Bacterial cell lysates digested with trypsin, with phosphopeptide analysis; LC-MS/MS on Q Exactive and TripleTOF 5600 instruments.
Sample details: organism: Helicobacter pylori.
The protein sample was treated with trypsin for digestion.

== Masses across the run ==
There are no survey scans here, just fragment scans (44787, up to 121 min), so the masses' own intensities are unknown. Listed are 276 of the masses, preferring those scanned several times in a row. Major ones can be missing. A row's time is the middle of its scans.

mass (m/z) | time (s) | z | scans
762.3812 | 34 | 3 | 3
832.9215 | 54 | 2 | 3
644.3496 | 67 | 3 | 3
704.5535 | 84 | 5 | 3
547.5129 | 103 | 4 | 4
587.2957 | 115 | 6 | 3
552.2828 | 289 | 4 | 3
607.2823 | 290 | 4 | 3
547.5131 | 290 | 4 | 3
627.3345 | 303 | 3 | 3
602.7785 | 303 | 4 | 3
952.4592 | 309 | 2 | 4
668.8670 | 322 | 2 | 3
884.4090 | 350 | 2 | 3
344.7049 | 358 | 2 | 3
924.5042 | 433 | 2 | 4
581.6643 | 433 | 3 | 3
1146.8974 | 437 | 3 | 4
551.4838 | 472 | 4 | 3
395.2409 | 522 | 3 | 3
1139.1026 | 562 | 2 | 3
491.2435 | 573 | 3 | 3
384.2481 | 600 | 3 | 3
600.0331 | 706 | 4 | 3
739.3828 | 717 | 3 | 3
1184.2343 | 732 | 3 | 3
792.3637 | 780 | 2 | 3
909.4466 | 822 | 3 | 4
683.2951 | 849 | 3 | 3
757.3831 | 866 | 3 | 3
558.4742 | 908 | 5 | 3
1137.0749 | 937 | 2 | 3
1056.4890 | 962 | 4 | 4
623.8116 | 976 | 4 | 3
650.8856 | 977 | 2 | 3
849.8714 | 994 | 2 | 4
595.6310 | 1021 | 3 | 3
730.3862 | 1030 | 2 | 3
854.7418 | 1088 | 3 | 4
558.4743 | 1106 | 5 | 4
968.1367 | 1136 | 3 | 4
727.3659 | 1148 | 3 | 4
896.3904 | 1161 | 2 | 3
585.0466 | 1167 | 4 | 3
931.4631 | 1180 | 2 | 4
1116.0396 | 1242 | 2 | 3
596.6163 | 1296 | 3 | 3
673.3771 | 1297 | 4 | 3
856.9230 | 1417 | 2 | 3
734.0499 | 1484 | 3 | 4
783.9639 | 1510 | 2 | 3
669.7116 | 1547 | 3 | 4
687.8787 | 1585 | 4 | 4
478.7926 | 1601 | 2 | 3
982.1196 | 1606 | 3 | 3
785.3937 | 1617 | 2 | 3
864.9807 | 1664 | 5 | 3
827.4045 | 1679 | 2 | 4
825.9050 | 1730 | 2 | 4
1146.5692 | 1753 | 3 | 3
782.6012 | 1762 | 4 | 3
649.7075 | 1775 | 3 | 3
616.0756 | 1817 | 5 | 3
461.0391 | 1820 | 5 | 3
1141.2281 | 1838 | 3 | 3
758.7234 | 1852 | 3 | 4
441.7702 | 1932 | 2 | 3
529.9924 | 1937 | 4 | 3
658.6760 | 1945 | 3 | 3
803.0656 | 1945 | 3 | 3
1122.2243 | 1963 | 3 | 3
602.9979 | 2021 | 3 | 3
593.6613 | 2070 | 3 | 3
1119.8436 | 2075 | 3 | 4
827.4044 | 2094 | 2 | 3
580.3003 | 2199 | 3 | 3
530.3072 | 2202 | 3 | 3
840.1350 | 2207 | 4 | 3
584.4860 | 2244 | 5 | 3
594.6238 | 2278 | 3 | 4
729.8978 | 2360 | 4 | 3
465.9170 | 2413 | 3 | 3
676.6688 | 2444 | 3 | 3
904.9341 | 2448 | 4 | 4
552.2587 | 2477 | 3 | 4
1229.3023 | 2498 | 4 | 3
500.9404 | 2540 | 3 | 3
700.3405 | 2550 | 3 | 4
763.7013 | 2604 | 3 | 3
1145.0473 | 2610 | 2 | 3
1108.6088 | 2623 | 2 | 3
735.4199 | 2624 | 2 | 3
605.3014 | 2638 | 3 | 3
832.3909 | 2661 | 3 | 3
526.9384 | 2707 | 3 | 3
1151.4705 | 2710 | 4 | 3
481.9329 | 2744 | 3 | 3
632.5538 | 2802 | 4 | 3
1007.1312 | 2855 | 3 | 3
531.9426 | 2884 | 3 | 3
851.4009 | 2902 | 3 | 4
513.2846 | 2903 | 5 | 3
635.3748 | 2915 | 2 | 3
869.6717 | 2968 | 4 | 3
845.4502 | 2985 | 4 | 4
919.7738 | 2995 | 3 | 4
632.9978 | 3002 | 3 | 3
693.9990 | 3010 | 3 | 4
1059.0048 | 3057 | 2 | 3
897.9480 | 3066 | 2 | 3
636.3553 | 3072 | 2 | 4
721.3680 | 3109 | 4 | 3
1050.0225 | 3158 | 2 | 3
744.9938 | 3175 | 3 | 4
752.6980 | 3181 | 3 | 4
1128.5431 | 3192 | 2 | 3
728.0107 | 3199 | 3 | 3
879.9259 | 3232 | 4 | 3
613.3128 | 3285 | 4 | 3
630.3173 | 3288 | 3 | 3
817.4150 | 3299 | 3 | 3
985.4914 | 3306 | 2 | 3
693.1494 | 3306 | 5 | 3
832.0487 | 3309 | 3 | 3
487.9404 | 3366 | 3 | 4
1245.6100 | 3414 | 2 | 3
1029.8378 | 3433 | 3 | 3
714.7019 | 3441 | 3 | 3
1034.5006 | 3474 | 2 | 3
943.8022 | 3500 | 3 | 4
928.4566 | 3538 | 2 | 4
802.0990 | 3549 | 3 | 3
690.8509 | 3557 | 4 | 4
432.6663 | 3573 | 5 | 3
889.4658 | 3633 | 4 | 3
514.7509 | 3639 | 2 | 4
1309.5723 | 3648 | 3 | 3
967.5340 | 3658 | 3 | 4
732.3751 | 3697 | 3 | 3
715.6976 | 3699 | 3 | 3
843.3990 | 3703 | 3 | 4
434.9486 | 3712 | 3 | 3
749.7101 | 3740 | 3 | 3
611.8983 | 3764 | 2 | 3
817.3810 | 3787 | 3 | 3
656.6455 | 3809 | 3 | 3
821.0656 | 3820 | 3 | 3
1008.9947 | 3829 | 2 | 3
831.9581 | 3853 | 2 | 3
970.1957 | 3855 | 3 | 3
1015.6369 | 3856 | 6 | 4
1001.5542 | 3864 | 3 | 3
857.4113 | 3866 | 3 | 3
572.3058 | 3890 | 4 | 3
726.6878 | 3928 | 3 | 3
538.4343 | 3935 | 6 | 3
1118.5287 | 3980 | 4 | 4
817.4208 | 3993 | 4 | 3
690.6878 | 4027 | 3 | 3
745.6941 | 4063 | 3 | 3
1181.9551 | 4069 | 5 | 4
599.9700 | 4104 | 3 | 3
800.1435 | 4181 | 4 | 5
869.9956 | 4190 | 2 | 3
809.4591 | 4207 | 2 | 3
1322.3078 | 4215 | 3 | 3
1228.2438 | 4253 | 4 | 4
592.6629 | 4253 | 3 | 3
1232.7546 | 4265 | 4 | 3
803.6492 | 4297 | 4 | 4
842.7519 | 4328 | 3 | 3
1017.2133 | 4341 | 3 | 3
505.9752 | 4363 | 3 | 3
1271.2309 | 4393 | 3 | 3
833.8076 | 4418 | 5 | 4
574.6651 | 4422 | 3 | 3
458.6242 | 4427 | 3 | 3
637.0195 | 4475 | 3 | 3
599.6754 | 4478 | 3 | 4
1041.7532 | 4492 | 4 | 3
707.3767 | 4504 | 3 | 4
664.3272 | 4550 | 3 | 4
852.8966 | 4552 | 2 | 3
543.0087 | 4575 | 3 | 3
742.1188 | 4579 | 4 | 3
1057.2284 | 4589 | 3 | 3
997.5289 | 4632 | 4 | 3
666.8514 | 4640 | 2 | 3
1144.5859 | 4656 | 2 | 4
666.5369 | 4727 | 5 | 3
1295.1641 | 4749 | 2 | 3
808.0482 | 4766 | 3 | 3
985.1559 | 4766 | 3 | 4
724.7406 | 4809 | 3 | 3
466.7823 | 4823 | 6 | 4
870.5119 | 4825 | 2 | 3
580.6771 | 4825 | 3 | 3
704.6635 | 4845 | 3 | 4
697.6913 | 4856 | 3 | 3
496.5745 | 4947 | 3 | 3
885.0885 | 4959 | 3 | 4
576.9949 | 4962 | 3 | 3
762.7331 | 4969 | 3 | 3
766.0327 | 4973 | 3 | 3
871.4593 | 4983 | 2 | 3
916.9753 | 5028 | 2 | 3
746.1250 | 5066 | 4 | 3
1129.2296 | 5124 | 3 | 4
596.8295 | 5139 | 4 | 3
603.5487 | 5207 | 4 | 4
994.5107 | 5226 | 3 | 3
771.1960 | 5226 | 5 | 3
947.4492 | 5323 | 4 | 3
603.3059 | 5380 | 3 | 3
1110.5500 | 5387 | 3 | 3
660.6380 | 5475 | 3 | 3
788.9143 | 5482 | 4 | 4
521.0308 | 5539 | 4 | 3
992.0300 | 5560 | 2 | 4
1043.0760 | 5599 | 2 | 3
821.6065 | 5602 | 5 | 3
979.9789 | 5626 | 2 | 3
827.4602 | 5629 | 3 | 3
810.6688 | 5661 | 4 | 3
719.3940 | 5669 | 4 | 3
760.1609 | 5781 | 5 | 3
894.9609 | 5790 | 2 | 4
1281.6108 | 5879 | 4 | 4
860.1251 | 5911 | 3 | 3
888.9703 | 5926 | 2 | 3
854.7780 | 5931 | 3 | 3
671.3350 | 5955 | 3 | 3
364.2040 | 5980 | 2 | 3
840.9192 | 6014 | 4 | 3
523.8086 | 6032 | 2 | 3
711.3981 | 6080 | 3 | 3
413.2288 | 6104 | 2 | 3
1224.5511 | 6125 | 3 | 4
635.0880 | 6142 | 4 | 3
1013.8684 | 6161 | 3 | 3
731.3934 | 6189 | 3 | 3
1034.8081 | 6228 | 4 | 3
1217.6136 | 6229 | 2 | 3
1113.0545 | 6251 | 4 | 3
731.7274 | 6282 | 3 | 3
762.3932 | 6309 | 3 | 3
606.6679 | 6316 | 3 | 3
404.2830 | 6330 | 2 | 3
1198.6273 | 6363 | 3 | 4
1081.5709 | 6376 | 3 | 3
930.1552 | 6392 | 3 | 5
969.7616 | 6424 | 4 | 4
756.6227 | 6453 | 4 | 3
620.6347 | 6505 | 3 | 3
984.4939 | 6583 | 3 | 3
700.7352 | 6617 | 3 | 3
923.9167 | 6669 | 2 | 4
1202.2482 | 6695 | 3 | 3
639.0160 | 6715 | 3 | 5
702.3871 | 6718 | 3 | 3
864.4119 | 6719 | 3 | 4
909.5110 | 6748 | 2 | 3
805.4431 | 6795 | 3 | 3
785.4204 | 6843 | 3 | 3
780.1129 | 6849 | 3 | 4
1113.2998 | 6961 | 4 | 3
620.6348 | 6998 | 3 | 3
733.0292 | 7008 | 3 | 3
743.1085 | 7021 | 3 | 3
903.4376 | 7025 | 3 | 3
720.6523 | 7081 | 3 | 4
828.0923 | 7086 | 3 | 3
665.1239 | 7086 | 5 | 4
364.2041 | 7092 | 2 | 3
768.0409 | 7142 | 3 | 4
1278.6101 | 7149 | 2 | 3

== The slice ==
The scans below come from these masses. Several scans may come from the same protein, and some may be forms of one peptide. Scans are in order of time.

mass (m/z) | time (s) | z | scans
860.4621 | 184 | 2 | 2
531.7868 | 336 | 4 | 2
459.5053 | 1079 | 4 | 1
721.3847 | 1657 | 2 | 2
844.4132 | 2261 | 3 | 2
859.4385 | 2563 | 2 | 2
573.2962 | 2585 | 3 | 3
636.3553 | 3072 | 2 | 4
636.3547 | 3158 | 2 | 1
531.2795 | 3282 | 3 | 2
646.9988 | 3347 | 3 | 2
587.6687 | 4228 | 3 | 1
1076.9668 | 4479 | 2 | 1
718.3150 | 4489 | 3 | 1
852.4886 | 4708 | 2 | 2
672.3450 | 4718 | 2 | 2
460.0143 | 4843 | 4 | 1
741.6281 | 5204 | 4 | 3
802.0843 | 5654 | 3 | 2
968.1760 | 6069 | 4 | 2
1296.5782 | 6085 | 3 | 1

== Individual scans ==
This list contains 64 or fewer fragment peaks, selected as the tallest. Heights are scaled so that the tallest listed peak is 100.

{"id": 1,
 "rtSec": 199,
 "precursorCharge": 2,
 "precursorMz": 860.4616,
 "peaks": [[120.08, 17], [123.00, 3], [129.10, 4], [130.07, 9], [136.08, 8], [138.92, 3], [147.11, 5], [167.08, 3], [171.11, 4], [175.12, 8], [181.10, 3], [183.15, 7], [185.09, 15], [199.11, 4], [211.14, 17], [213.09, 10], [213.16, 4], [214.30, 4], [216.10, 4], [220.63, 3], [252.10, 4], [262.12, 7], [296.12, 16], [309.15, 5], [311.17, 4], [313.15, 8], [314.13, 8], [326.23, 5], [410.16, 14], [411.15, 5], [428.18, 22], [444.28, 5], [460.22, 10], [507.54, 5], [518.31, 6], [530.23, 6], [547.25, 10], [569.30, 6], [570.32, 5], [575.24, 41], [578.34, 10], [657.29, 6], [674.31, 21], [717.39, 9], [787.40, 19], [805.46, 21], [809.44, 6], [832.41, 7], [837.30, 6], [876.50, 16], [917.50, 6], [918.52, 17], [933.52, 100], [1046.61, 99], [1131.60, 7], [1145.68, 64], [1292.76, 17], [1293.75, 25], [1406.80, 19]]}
Peak identities: immonium F at 120.08; y1-18 at 129.10; y1 at 147.11; internal-LG at 171.11; internal-PT-18 at 181.10; a2 at 185.09; internal-PT at 199.11; b2 at 213.09; internal-VL at 213.16; internal-TN at 216.10; internal-NF at 262.12; b3-18 at 296.12; internal-PTN at 313.15; b3 at 314.13; b4-18 at 410.16; b4-17 at 411.15; b4 at 428.18; internal-PTNF at 460.22; a5 at 547.25; b5 at 575.24; y5 at 578.34; b6-17 at 657.29; b6 at 674.31; b7 at 787.40; y7 at 805.46; y8 at 876.50; y9 at 933.52; y10 at 1046.61; y11 at 1145.68; y12 at 1292.76; y12 isotope at 1293.75; y13 at 1406.80
Candidate: DPTNFVLGANIAGFRK
Match confidence: almost certain, 99%
Next best: -
Protein: NADP-specific glutamate dehydrogenase (gdhA, P55990)

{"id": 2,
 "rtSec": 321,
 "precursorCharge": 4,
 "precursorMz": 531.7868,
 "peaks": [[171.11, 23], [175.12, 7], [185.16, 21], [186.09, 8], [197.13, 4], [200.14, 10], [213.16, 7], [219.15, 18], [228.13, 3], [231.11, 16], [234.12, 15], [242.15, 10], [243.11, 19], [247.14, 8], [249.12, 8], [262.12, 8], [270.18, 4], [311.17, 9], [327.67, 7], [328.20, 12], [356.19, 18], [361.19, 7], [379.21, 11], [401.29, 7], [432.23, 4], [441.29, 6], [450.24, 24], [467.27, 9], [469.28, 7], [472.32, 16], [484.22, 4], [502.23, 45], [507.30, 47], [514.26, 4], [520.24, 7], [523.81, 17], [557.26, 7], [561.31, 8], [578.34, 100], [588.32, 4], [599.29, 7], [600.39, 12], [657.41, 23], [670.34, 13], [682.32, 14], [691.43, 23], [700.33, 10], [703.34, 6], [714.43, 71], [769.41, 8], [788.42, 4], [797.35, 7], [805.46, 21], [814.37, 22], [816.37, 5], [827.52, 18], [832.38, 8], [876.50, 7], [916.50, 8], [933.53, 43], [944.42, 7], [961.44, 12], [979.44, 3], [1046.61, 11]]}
Compared with scan 1, the neutral mass is about 404.21 Da heavier. Recurring here: that scan's y5, y7, y8, y9 and y10. Shifted by that mass: scan 1's b4 to 832.38 (b7 here), b5 to 979.44 (b8 here).
Peak identities: internal-LG at 171.11; internal-VL-28 at 185.16; internal-AN at 186.09; internal-NI-28 at 200.14; internal-VL at 213.16; internal-FV-28 at 219.15; internal-NI at 228.13; internal-NF-28 at 234.12; internal-LGA at 242.15; internal-GAN at 243.11; internal-FV at 247.14; a2 at 249.12; internal-NF at 262.12; internal-VLG at 270.18; internal-LGAN at 356.19; internal-NFV at 361.19; internal-AGFR at 432.23; y9^2 at 467.27; b4-18 at 502.23; y4 at 507.30; b4 at 520.24; y10^2 at 523.81; y5-17 at 561.31; y5 at 578.34; b5-18 at 599.29; y6 at 691.43; b6-18 at 700.33; y7 at 805.46; b7-18 at 814.37; b7 at 832.38; y8 at 876.50; y9-17 at 916.50; y9 at 933.53; b8-18 at 961.44; b8 at 979.44; y10 at 1046.61
Candidate: EFKDPTNFVLGANIAGFRK
Match confidence: almost certain, 99%
Next best: -
Protein: NADP-specific glutamate dehydrogenase (gdhA, P55990)

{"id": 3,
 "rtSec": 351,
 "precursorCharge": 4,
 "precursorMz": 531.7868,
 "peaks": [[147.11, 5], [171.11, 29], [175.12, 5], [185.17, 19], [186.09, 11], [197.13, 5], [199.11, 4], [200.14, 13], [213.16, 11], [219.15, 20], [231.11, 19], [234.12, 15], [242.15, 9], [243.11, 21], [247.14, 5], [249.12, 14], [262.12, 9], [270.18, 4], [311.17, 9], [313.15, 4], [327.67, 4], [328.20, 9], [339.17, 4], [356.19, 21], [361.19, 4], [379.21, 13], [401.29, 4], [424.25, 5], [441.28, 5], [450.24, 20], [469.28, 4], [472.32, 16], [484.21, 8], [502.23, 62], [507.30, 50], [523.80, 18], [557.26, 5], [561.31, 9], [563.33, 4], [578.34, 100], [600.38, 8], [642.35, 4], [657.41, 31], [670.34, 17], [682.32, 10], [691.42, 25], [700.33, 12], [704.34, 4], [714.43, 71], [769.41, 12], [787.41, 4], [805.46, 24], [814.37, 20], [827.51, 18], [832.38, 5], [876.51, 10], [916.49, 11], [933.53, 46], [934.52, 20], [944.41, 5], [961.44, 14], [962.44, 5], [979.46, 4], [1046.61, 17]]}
Same precursor as scan 2. The peaks in common include that scan's y4, y5, y6, y7, y8, y9, y10 and y10^2.
Peak identities: y1 at 147.11; internal-LG at 171.11; internal-VL-28 at 185.17; internal-AN at 186.09; internal-PT at 199.11; internal-VL at 213.16; internal-FV-28 at 219.15; internal-NF-28 at 234.12; internal-LGA at 242.15; internal-GAN at 243.11; internal-FV at 247.14; a2 at 249.12; internal-NF at 262.12; internal-VLG at 270.18; internal-PTN at 313.15; internal-LGAN at 356.19; internal-NFV at 361.19; b4-18 at 502.23; y4 at 507.30; y10^2 at 523.80; y5-17 at 561.31; y5 at 578.34; y6 at 691.42; b6-18 at 700.33; y7 at 805.46; b7-18 at 814.37; b7 at 832.38; y8 at 876.51; y9-17 at 916.49; y9 at 933.53; b8-18 at 961.44; b8-17 at 962.44; b8 at 979.46; y10 at 1046.61
Candidate: EFKDPTNFVLGANIAGFRK
Match confidence: almost certain, 99%
Next best: -
Protein: NADP-specific glutamate dehydrogenase (gdhA, P55990)

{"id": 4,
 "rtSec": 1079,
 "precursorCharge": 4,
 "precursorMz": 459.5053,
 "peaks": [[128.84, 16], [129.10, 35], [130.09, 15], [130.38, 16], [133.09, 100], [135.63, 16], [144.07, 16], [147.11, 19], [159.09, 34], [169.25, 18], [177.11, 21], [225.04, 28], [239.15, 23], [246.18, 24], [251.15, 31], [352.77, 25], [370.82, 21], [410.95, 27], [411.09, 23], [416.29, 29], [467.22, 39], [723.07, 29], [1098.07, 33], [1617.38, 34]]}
Peak identities: y1-18 at 129.10; y1-17 at 130.09; y1 at 147.11; immonium W at 159.09; y2 at 246.18; b2 at 251.15; y4 at 416.29; b4 at 467.22
Candidate: LHDTVGWNHFLVGIVK
Match confidence: highly likely, 90%
Next best: -
Protein: ABC transporter permease (EGM89_04370, A0AB74KLR5)

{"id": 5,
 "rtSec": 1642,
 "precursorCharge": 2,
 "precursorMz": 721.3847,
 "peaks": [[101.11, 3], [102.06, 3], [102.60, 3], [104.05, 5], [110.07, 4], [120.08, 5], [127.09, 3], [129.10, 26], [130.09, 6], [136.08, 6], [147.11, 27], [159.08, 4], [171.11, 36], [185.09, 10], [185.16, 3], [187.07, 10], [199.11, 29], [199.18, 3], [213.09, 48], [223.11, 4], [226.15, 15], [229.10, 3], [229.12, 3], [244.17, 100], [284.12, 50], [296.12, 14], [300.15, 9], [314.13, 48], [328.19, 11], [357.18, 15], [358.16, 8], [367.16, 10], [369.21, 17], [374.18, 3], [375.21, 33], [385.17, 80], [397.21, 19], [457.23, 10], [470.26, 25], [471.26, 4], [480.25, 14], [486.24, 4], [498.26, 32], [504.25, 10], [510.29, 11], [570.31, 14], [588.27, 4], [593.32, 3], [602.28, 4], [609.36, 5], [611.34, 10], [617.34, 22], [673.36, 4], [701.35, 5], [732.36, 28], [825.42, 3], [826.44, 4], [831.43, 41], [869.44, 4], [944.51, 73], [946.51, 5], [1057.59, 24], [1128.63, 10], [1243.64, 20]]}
Peak identities: immonium K at 101.11; immonium E at 102.06; immonium M at 104.05; y1-18 at 129.10; y1-17 at 130.09; y1 at 147.11; internal-DA-28 at 159.08; a2 at 171.11; internal-PD-28 at 185.09; internal-DA at 187.07; b2 at 199.11; internal-PD at 213.09; y2-18 at 226.15; internal-MP at 229.10; internal-DI at 229.12; y2 at 244.17; internal-PDA at 284.12; b3-18 at 296.12; internal-DAI at 300.15; b3 at 314.13; internal-LVD at 328.19; a4 at 357.18; internal-DIE at 358.16; b4-18 at 367.16; internal-IEM at 374.18; y3 at 375.21; b4 at 385.17; internal-PDAI at 397.21; internal-VDIE at 457.23; a5 at 470.26; b5-18 at 480.25; y4-18 at 486.24; b5 at 498.26; y4 at 504.25; internal-PDAIL at 510.29; b6-18 at 593.32; internal-PDAILV at 609.36; b6 at 611.34; y5 at 617.34; y6 at 732.36; y7 at 831.43; y8 at 944.51; y9 at 1057.59; y10 at 1128.63
Candidate: TPDAILVDIEMPK
Match confidence: almost certain, 99%
Next best: -
Protein: a variant or close relative of Sensor histidine kinase CheAY (cheAY, O25153)

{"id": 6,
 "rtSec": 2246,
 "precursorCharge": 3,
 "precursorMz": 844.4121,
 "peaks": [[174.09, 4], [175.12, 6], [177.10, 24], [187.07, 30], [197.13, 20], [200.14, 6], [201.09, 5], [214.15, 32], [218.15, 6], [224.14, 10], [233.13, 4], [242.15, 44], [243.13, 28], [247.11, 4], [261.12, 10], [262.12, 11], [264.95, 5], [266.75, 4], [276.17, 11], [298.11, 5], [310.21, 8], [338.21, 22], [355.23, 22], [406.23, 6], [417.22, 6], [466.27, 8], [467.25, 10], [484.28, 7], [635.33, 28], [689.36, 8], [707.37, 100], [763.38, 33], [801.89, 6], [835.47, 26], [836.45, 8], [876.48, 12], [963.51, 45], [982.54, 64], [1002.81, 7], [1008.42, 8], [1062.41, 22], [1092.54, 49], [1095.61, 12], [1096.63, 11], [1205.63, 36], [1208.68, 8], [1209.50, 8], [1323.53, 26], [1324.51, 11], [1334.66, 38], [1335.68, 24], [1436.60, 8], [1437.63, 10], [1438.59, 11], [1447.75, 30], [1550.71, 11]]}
Peak identities: b2 at 187.07; y2-18 at 200.14; y2 at 218.15; y4 at 406.23; y7-18 at 689.36; y7 at 707.37; y8 at 835.47; y9 at 982.54; b10 at 1062.41; y10 at 1095.61; b12 at 1323.53; b13 at 1436.60
Candidate: DAEGMSDREAFNLIFKPGFSTAK
Match confidence: highly likely, 90%
Next best: -
Protein: Sensor histidine kinase CheAY (cheAY, O25153)

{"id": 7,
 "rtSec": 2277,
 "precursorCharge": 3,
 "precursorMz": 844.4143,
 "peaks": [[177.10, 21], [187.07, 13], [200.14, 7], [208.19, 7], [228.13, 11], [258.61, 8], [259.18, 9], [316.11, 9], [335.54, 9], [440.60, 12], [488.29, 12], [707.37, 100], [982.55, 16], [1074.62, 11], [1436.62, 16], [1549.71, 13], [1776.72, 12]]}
Same precursor as scan 6. Shared peaks include that scan's b2, b13, y7 and y9.
Peak identities: b2 at 187.07; internal-NL at 228.13; b3 at 316.11; internal-FNLI at 488.29; y7 at 707.37; y9 at 982.55; b13 at 1436.62; b14 at 1549.71
Candidate: DAEGMSDREAFNLIFKPGFSTAK
Match confidence: about even, 60%
Next best: something else (about even, 40%)
Protein: Sensor histidine kinase CheAY (cheAY, O25153), if the peptide is right

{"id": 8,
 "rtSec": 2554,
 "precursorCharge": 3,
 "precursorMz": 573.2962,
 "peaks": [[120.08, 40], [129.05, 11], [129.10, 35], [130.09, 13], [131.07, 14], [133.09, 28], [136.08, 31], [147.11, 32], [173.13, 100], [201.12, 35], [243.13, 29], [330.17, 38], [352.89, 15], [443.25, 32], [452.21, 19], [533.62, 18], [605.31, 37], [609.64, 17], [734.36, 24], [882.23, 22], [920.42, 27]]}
Peak identities: y1-18 at 129.10; y1-17 at 130.09; y1 at 147.11; a2 at 173.13; b2 at 201.12; internal-IE at 243.13; b3 at 330.17; b4 at 443.25; y5 at 605.31; y6 at 734.36; y8 at 920.42
Candidate: SIELIIEGEETELDK
Match confidence: almost certain, 99%
Next best: -
Protein: Sensor histidine kinase CheAY (cheAY, O25153)

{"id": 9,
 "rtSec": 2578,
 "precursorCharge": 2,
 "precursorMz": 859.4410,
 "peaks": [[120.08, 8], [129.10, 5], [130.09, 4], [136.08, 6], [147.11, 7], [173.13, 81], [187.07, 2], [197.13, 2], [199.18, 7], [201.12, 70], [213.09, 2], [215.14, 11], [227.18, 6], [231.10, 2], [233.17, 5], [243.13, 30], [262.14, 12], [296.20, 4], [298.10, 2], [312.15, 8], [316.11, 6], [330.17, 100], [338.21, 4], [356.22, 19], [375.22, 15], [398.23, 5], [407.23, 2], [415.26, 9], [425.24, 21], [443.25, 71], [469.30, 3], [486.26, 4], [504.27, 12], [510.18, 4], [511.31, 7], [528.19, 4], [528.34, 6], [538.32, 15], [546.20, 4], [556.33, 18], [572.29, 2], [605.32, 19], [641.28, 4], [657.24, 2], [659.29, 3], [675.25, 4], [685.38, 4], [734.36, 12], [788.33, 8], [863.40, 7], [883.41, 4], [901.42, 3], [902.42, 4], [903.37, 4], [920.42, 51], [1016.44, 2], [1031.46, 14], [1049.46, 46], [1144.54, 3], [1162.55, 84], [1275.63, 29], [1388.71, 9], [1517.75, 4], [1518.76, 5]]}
Same neutral mass as scan 8, in a different charge state and at about the same time. Recurring here: scan 8's b2, b3, b4, y1, y5, y6 and y8.
Peak identities: y1-18 at 129.10; y1-17 at 130.09; y1 at 147.11; a2 at 173.13; internal-EG at 187.07; internal-LI-28 at 199.18; b2 at 201.12; internal-ET-18 at 213.09; internal-IE-28 at 215.14; internal-LI at 227.18; internal-ET at 231.10; internal-IE at 243.13; y2 at 262.14; internal-EGE-18 at 298.10; b3-18 at 312.15; internal-EGE at 316.11; b3 at 330.17; internal-IEL-18 at 338.21; internal-IEL at 356.22; y3 at 375.22; a4 at 415.26; b4-18 at 425.24; b4 at 443.25; internal-IELI at 469.30; y4-18 at 486.26; y4 at 504.27; a5 at 528.34; b5-18 at 538.32; b5 at 556.33; y5 at 605.32; y6 at 734.36; y7 at 863.40; y8 at 920.42; y9-18 at 1031.46; y9 at 1049.46; y10-18 at 1144.54; y10 at 1162.55; y11 at 1275.63; y12 at 1388.71; y13 at 1517.75; y13 isotope at 1518.76
Candidate: SIELIIEGEETELDK
Match confidence: almost certain, 99%
Next best: -
Protein: Sensor histidine kinase CheAY (cheAY, O25153)

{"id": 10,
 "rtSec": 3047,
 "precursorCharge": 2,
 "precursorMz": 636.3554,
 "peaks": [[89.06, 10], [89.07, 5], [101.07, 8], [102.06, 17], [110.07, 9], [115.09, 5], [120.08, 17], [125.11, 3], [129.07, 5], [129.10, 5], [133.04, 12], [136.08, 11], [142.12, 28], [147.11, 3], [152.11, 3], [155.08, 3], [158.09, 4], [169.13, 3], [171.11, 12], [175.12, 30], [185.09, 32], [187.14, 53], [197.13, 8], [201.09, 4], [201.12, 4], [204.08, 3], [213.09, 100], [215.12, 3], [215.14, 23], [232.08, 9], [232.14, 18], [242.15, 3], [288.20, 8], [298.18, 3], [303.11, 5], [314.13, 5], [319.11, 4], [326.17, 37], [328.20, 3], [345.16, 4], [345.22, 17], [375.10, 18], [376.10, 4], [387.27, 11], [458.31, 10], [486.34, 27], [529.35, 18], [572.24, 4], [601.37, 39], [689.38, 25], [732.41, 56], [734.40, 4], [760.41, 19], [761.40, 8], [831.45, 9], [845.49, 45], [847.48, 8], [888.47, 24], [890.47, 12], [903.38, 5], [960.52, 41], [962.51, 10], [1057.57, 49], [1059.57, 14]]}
Peak identities: y1-17 at 158.09; y1 at 175.12; a2 at 187.14; b2-18 at 197.13; b2 at 215.14; y2 at 288.20; internal-TPD at 314.13; internal-PDI at 326.17; y3 at 387.27; y4 at 486.34; internal-PDIMD at 572.24; y5 at 601.37; y6 at 732.41; y7 at 845.49; y8 at 960.52; y9 at 1057.57
Candidate: ITPDIMDVVLR
Match confidence: almost certain, 99%
Next best: -
Protein: Sensor histidine kinase CheAY (cheAY, O25153)

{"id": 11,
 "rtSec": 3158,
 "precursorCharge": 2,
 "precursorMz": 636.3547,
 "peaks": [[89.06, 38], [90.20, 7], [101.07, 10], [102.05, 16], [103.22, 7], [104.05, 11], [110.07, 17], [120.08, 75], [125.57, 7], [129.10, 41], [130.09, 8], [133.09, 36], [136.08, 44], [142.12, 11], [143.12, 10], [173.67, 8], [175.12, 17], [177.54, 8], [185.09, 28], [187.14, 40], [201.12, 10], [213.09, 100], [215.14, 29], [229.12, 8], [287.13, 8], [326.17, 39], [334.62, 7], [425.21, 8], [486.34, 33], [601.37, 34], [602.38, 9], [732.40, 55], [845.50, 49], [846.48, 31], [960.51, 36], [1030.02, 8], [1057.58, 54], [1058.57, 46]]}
Same precursor as scan 10, but 2 min later. Shared peaks include that scan's b2, y1, y4, y5, y6, y7, y8 and y9.
Peak identities: immonium M at 104.05; y1 at 175.12; a2 at 187.14; b2 at 215.14; internal-PDI at 326.17; y4 at 486.34; y5 at 601.37; y6 at 732.40; y7 at 845.50; y8 at 960.51; y9 at 1057.58
Candidate: ITPDIMDVVLR
Match confidence: almost certain, 99%
Next best: -
Protein: Sensor histidine kinase CheAY (cheAY, O25153)

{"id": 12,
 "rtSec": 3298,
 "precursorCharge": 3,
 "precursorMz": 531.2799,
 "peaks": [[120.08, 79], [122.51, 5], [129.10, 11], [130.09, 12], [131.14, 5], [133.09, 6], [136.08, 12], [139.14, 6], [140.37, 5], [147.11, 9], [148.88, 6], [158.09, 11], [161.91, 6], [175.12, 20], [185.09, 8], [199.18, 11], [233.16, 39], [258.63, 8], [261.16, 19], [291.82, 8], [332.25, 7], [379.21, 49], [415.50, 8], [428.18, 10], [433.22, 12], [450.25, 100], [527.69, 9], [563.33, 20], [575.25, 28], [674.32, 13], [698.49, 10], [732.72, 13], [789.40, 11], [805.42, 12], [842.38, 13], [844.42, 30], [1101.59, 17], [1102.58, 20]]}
Compared with scan 1, the neutral mass is about 128.09 Da lighter. Recurring here: that scan's b4 and b6. Shifted by that mass: that scan's y5 to 450.25 (y4 here).
Peak identities: immonium F at 120.08; y1-17 at 158.09; y1 at 175.12; a2 at 185.09; y3 at 379.21; b4 at 428.18; y4-17 at 433.22; y4 at 450.25; y5 at 563.33; b6 at 674.32; b8 at 844.42
Candidate: DPTNFVLGANIAGFR
Match confidence: almost certain, 99%
Next best: -
Protein: NADP-specific glutamate dehydrogenase (gdhA, P55990)

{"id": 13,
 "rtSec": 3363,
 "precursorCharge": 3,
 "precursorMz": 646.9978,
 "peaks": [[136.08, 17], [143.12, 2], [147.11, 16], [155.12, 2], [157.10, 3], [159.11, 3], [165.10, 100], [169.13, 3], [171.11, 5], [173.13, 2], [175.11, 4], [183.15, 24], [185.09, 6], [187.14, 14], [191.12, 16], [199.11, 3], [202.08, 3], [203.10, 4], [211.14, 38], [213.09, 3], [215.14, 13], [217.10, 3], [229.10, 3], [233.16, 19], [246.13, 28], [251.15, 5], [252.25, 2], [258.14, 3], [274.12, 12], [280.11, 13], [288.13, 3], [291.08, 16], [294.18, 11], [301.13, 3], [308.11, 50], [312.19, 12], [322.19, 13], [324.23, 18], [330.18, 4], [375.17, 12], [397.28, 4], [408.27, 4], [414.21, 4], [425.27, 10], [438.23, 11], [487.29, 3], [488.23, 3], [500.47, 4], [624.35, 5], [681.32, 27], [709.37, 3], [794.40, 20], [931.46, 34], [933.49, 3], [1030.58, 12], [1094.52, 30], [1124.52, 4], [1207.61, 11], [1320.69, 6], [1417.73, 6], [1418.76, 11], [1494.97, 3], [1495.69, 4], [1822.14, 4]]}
Peak identities: immonium Y at 136.08; y1 at 147.11; a2 at 280.11; y2 at 294.18; b2 at 308.11; internal-ITP at 312.19; internal-PLL at 324.23; internal-C(cam)IT at 375.17; internal-LYH at 414.21; internal-ITPL at 425.27; y4 at 438.23; internal-PLLY at 487.29; internal-PLLYH at 624.35; y6 at 681.32; y7 at 794.40; y8 at 931.46; y9 at 1094.52; y10 at 1207.61; y11 at 1320.69; y12 at 1417.73
Candidate: FC(cam)ITPLLYHINESGFK
Match confidence: almost certain, 99%
Next best: -
Protein: ABC transporter permease (EGM89_04370, A0AB74KLR5)

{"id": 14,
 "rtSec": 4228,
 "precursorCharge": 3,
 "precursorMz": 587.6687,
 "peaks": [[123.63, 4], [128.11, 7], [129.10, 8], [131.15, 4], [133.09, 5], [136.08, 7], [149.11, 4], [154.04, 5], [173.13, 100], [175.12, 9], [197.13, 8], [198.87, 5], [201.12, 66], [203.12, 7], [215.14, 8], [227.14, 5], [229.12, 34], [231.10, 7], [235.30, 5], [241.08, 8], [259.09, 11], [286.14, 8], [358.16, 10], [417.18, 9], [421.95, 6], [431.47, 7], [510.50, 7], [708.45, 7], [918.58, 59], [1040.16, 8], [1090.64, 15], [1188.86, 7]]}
Peak identities: a2 at 173.13; y1 at 175.12; b2 at 201.12; internal-VE at 229.12; internal-EE-28 at 231.10; internal-EE-18 at 241.08; internal-EE at 259.09; internal-IGD at 286.14; internal-VEE at 358.16; y5 at 708.45; y9 at 1090.64
Candidate: SIVEEIGDPLIH(cam)IIR
Match confidence: less likely, 35%
Next best: something else (more likely than not, 65%)
Protein: Sensor histidine kinase CheAY (cheAY, O25153), if the peptide is right

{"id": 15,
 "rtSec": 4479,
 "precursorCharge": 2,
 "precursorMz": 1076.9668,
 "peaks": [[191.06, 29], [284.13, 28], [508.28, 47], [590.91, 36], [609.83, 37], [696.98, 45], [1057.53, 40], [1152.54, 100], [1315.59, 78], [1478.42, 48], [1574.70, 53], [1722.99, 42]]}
Peak identities: b3-18 at 284.13; y9 at 1152.54; y10 at 1315.59; y12 at 1574.70
Candidate: EATGYGC(cam)VYFAEEMLQER
Match confidence: about even, 60%
Next best: something else (about even, 40%)
Protein: NADP-specific glutamate dehydrogenase (gdhA, P55990), if the peptide is right

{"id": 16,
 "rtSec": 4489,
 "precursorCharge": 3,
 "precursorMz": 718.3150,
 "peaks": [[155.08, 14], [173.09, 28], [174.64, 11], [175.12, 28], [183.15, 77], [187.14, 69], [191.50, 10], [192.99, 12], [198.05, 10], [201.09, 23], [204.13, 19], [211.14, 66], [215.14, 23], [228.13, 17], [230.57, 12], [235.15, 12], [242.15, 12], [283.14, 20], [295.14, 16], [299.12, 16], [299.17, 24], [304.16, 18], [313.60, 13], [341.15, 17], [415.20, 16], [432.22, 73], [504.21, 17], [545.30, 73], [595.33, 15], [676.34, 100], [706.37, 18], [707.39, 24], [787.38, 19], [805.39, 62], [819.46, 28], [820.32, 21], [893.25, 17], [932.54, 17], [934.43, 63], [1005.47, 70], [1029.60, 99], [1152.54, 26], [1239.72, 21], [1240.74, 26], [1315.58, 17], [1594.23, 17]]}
Peak identities: a2 at 173.09; y1 at 175.12; b2 at 201.09; internal-LQ at 242.15; y2 at 304.16; b4-18 at 341.15; y3-17 at 415.20; y3 at 432.22; b5-18 at 504.21; y4 at 545.30; y5 at 676.34; y6-18 at 787.38; y6 at 805.39; b8-18 at 820.32; y7 at 934.43; y8 at 1005.47; y9 at 1152.54
Candidate: EATGYGC(cam)VYFAEEMLQER
Match confidence: almost certain, 99%
Next best: -
Protein: NADP-specific glutamate dehydrogenase (gdhA, P55990)

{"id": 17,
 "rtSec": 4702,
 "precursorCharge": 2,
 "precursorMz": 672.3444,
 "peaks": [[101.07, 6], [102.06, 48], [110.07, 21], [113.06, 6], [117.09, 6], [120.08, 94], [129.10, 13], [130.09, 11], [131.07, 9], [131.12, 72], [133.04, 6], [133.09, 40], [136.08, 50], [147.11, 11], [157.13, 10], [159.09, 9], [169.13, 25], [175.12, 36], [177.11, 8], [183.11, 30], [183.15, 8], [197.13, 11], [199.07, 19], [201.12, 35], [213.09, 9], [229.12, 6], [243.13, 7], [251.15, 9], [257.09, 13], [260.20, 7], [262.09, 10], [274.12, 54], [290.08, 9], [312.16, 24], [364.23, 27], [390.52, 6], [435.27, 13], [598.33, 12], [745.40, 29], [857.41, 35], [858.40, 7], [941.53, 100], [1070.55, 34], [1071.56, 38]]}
Peak identities: immonium E at 102.06; immonium F at 120.08; immonium C(cam) at 133.04; immonium Y at 136.08; internal-PV-28 at 169.13; y1 at 175.12; internal-PV at 197.13; b2 at 274.12; internal-C(cam)E at 290.08; y3 at 435.27; y4 at 598.33; y5 at 745.40; y7 at 941.53; y8 at 1070.55; y8 isotope at 1071.56
Candidate: LC(cam)EPVFYFLR
Match confidence: almost certain, 99%
Next best: -
Protein: Membrane protein (AA977_02965, A0A1A9HF28)

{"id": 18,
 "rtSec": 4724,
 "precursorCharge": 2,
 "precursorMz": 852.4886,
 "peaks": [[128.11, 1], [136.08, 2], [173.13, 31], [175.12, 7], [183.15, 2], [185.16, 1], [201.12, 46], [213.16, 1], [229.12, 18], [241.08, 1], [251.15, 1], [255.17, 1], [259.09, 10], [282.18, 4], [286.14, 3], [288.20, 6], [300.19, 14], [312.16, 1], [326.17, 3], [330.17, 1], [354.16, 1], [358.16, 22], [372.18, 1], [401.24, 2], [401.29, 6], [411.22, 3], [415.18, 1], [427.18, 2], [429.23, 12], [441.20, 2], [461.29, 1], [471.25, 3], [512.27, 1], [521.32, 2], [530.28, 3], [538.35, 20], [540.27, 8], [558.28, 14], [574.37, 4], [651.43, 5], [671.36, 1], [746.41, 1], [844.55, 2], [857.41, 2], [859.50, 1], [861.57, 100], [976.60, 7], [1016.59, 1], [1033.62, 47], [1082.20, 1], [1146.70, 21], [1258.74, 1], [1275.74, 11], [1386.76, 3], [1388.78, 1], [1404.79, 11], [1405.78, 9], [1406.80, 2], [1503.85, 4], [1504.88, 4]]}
Peak identities: a2 at 173.13; y1 at 175.12; internal-IV-28 at 185.16; b2 at 201.12; internal-IV at 213.16; internal-VE at 229.12; internal-EE-18 at 241.08; internal-IH at 251.15; internal-EE at 259.09; b3-18 at 282.18; internal-IGD at 286.14; y2 at 288.20; b3 at 300.19; internal-DPL at 326.17; internal-EEI-18 at 354.16; internal-VEE at 358.16; internal-EEI at 372.18; a4 at 401.24; y3 at 401.29; b4-18 at 411.22; internal-EIGD at 415.18; b4 at 429.23; internal-PLIH at 461.29; internal-IVEE at 471.25; y4-17 at 521.32; a5 at 530.28; y4 at 538.35; b5-18 at 540.27; b5 at 558.28; internal-PLIHI at 574.37; y5 at 651.43; b6 at 671.36; y7-17 at 844.55; y7 at 861.57; y8 at 976.60; y9-17 at 1016.59; y9 at 1033.62; y10 at 1146.70; y11 at 1275.74; y12-18 at 1386.76; y12 at 1404.79; y13 at 1503.85
Candidate: SIVEEIGDPLIHIIR
Match confidence: almost certain, 99%
Next best: -
Protein: Sensor histidine kinase CheAY (cheAY, O25153)

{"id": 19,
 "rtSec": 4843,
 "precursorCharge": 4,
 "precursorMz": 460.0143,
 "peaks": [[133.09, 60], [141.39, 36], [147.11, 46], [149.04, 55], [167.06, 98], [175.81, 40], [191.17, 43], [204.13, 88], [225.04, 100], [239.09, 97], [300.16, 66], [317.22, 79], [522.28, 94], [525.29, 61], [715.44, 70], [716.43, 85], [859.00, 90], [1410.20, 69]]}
Peak identities: y1 at 147.11; y2 at 204.13; internal-IGE at 300.16; y3 at 317.22; b4 at 522.28; y7 at 715.44
Candidate: RLDHLM(ox)NLIGELVLGK
Match confidence: highly likely, 90%
Next best: -
Protein: Sensor histidine kinase CheAY (cheAY, O25153)

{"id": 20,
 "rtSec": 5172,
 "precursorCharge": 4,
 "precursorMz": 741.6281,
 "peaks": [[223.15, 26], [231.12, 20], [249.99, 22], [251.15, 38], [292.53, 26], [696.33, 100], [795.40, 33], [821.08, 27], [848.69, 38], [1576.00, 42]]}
Peak identities: a2 at 223.15; b2 at 251.15; b7 at 696.33; b8 at 795.40
Candidate: HIGATTDVPAGDIGVGEREIGYLFGQYK
Match confidence: about even, 60%
Next best: something else (about even, 40%)
Protein: NADP-specific glutamate dehydrogenase (gdhA, P55990), if the peptide is right

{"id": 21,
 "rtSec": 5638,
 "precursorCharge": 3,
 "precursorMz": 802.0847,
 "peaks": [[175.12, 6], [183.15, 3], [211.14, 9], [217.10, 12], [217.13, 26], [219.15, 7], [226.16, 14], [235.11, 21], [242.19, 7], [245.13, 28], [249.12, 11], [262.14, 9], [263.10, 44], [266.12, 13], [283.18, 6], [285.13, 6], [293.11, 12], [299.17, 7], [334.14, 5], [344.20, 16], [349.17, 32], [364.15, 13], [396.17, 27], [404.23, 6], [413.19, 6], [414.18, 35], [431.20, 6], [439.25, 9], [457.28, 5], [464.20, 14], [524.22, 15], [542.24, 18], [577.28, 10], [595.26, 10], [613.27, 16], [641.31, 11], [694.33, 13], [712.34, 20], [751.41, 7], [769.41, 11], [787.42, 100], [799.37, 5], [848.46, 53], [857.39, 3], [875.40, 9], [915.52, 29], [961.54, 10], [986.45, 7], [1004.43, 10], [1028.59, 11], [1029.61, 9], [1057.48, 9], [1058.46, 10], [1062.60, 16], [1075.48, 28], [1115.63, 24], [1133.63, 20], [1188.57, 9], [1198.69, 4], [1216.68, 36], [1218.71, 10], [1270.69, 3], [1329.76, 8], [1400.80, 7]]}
Peak identities: internal-PL-28 at 183.15; internal-PL at 211.14; internal-KP at 226.16; internal-LK at 242.19; a2 at 249.12; y2 at 262.14; internal-HQ at 266.12; internal-FH at 285.13; internal-YE at 293.11; internal-QAV at 299.17; y3 at 349.17; internal-YEA at 364.15; b3-18 at 396.17; internal-FHQ at 413.19; b3 at 414.18; internal-PLLD at 439.25; y4 at 464.20; b4-18 at 524.22; b4 at 542.24; y5 at 577.28; b5-18 at 595.26; b5 at 613.27; internal-PLLDSD at 641.31; b6-18 at 694.33; b6 at 712.34; y7-18 at 769.41; y7 at 787.42; b7-18 at 857.39; b7 at 875.40; y8 at 915.52; b8-18 at 986.45; y9 at 1028.59; b9-18 at 1057.48; b9-17 at 1058.46; b9 at 1075.48; y10 at 1115.63; b10 at 1188.57; y11 at 1216.68; y12 at 1329.76; y13 at 1400.80
Candidate: EFHQAVYEAITSLKPLLDSDK
Match confidence: almost certain, 99%
Next best: -
Protein: NADP-specific glutamate dehydrogenase (gdhA, P55990)

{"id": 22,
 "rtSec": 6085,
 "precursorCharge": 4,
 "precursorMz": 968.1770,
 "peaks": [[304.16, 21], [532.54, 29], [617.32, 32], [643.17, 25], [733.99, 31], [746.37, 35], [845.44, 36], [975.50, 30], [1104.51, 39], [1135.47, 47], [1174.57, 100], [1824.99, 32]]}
Peak identities: y2 at 304.16; y5 at 617.32; y6 at 746.37; y7 at 845.44; y10 at 1174.57
Candidate: APTTENFSSDNPLADEPDLDYANMSAEEVEAEIER
Match confidence: about even, 60%
Next best: something else (about even, 40%)
Protein: a variant or close relative of Sensor histidine kinase CheAY (cheAY, O25153), if the peptide is right

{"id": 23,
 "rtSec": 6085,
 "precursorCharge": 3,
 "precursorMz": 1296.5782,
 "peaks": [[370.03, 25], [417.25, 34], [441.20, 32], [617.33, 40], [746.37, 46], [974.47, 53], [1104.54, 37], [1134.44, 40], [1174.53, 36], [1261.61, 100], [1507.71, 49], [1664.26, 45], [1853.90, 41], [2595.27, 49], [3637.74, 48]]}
Peak identities: y3 at 417.25; internal-PDLD at 441.20; y5 at 617.33; y6 at 746.37; y8 at 974.47; y11 at 1261.61
Candidate: APTTENFSSDNPLADEPDLDYANM(ox)SAEEVEAEIER selected as M+2
Match confidence: less likely, 35%
Next best: APTTENFSSDNPLADEPDLDYSNMSAEEVEAEIER selected as M+2 (less likely, 15%); something else (about even, 50%)
More than one sequence is compatible with the scan.
Protein: a variant or close relative of Sensor histidine kinase CheAY (cheAY, O25153), if the peptide is right

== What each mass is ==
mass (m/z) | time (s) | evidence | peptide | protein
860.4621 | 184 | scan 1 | DPTNFVLGANIAGFRK | gdhA
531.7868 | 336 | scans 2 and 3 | EFKDPTNFVLGANIAGFRK | gdhA
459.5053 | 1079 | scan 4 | LHDTVGWNHFLVGIVK | ABC transporter permease (A0AB74KLR5)
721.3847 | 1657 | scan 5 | TPDAILVDIEMPK | a variant or close relative of cheAY
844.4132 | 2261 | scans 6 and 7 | DAEGMSDREAFNLIFKPGFSTAK | cheAY
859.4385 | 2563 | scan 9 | SIELIIEGEETELDK | cheAY
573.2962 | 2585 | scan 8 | SIELIIEGEETELDK | cheAY
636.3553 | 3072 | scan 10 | ITPDIMDVVLR | cheAY
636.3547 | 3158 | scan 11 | ITPDIMDVVLR | cheAY
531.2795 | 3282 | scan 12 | DPTNFVLGANIAGFR | gdhA
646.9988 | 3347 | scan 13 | FC(cam)ITPLLYHINESGFK | ABC transporter permease (A0AB74KLR5)
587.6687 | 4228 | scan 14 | SIVEEIGDPLIH(cam)IIR (only a guess) | cheAY, if the peptide is right
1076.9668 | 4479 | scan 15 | EATGYGC(cam)VYFAEEMLQER (uncertain) | gdhA, if the peptide is right
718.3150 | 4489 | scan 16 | EATGYGC(cam)VYFAEEMLQER | gdhA
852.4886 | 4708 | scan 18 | SIVEEIGDPLIHIIR | cheAY
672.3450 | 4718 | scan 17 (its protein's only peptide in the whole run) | LC(cam)EPVFYFLR | Membrane protein (A0A1A9HF28) (rests on one peptide)
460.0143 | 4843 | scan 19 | RLDHLM(ox)NLIGELVLGK | cheAY
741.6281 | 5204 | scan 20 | HIGATTDVPAGDIGVGEREIGYLFGQYK (uncertain) | gdhA, if the peptide is right
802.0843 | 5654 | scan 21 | EFHQAVYEAITSLKPLLDSDK | gdhA
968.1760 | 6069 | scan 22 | APTTENFSSDNPLADEPDLDYANMSAEEVEAEIER (uncertain) | a variant or close relative of cheAY, if the peptide is right
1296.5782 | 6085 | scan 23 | APTTENFSSDNPLADEPDLDYANM(ox)SAEEVEAEIER selected as M+2 (only a guess) | a variant or close relative of cheAY, if the peptide is right

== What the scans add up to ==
- Scans 1, 2, 3, 12, 16 and 21: 5 peptides of NADP-specific glutamate dehydrogenase (gdhA, P55990). These scans cover residues 19-39, 205-222 and 420-438 of its 448 residues. Scans 15 and 20 may belong here too.
- Scans 4 and 13: 2 peptides of ABC transporter permease (EGM89_04370, A0AB74KLR5). These scans cover residues 155-170 and 305-320 of its 377 residues.
- Scans 5, 6, 8, 9, 10, 11, 18 and 19: 6 peptides of Sensor histidine kinase CheAY (cheAY, O25153) or of its close relatives. Scans 7, 14, 22 and 23 may belong here too.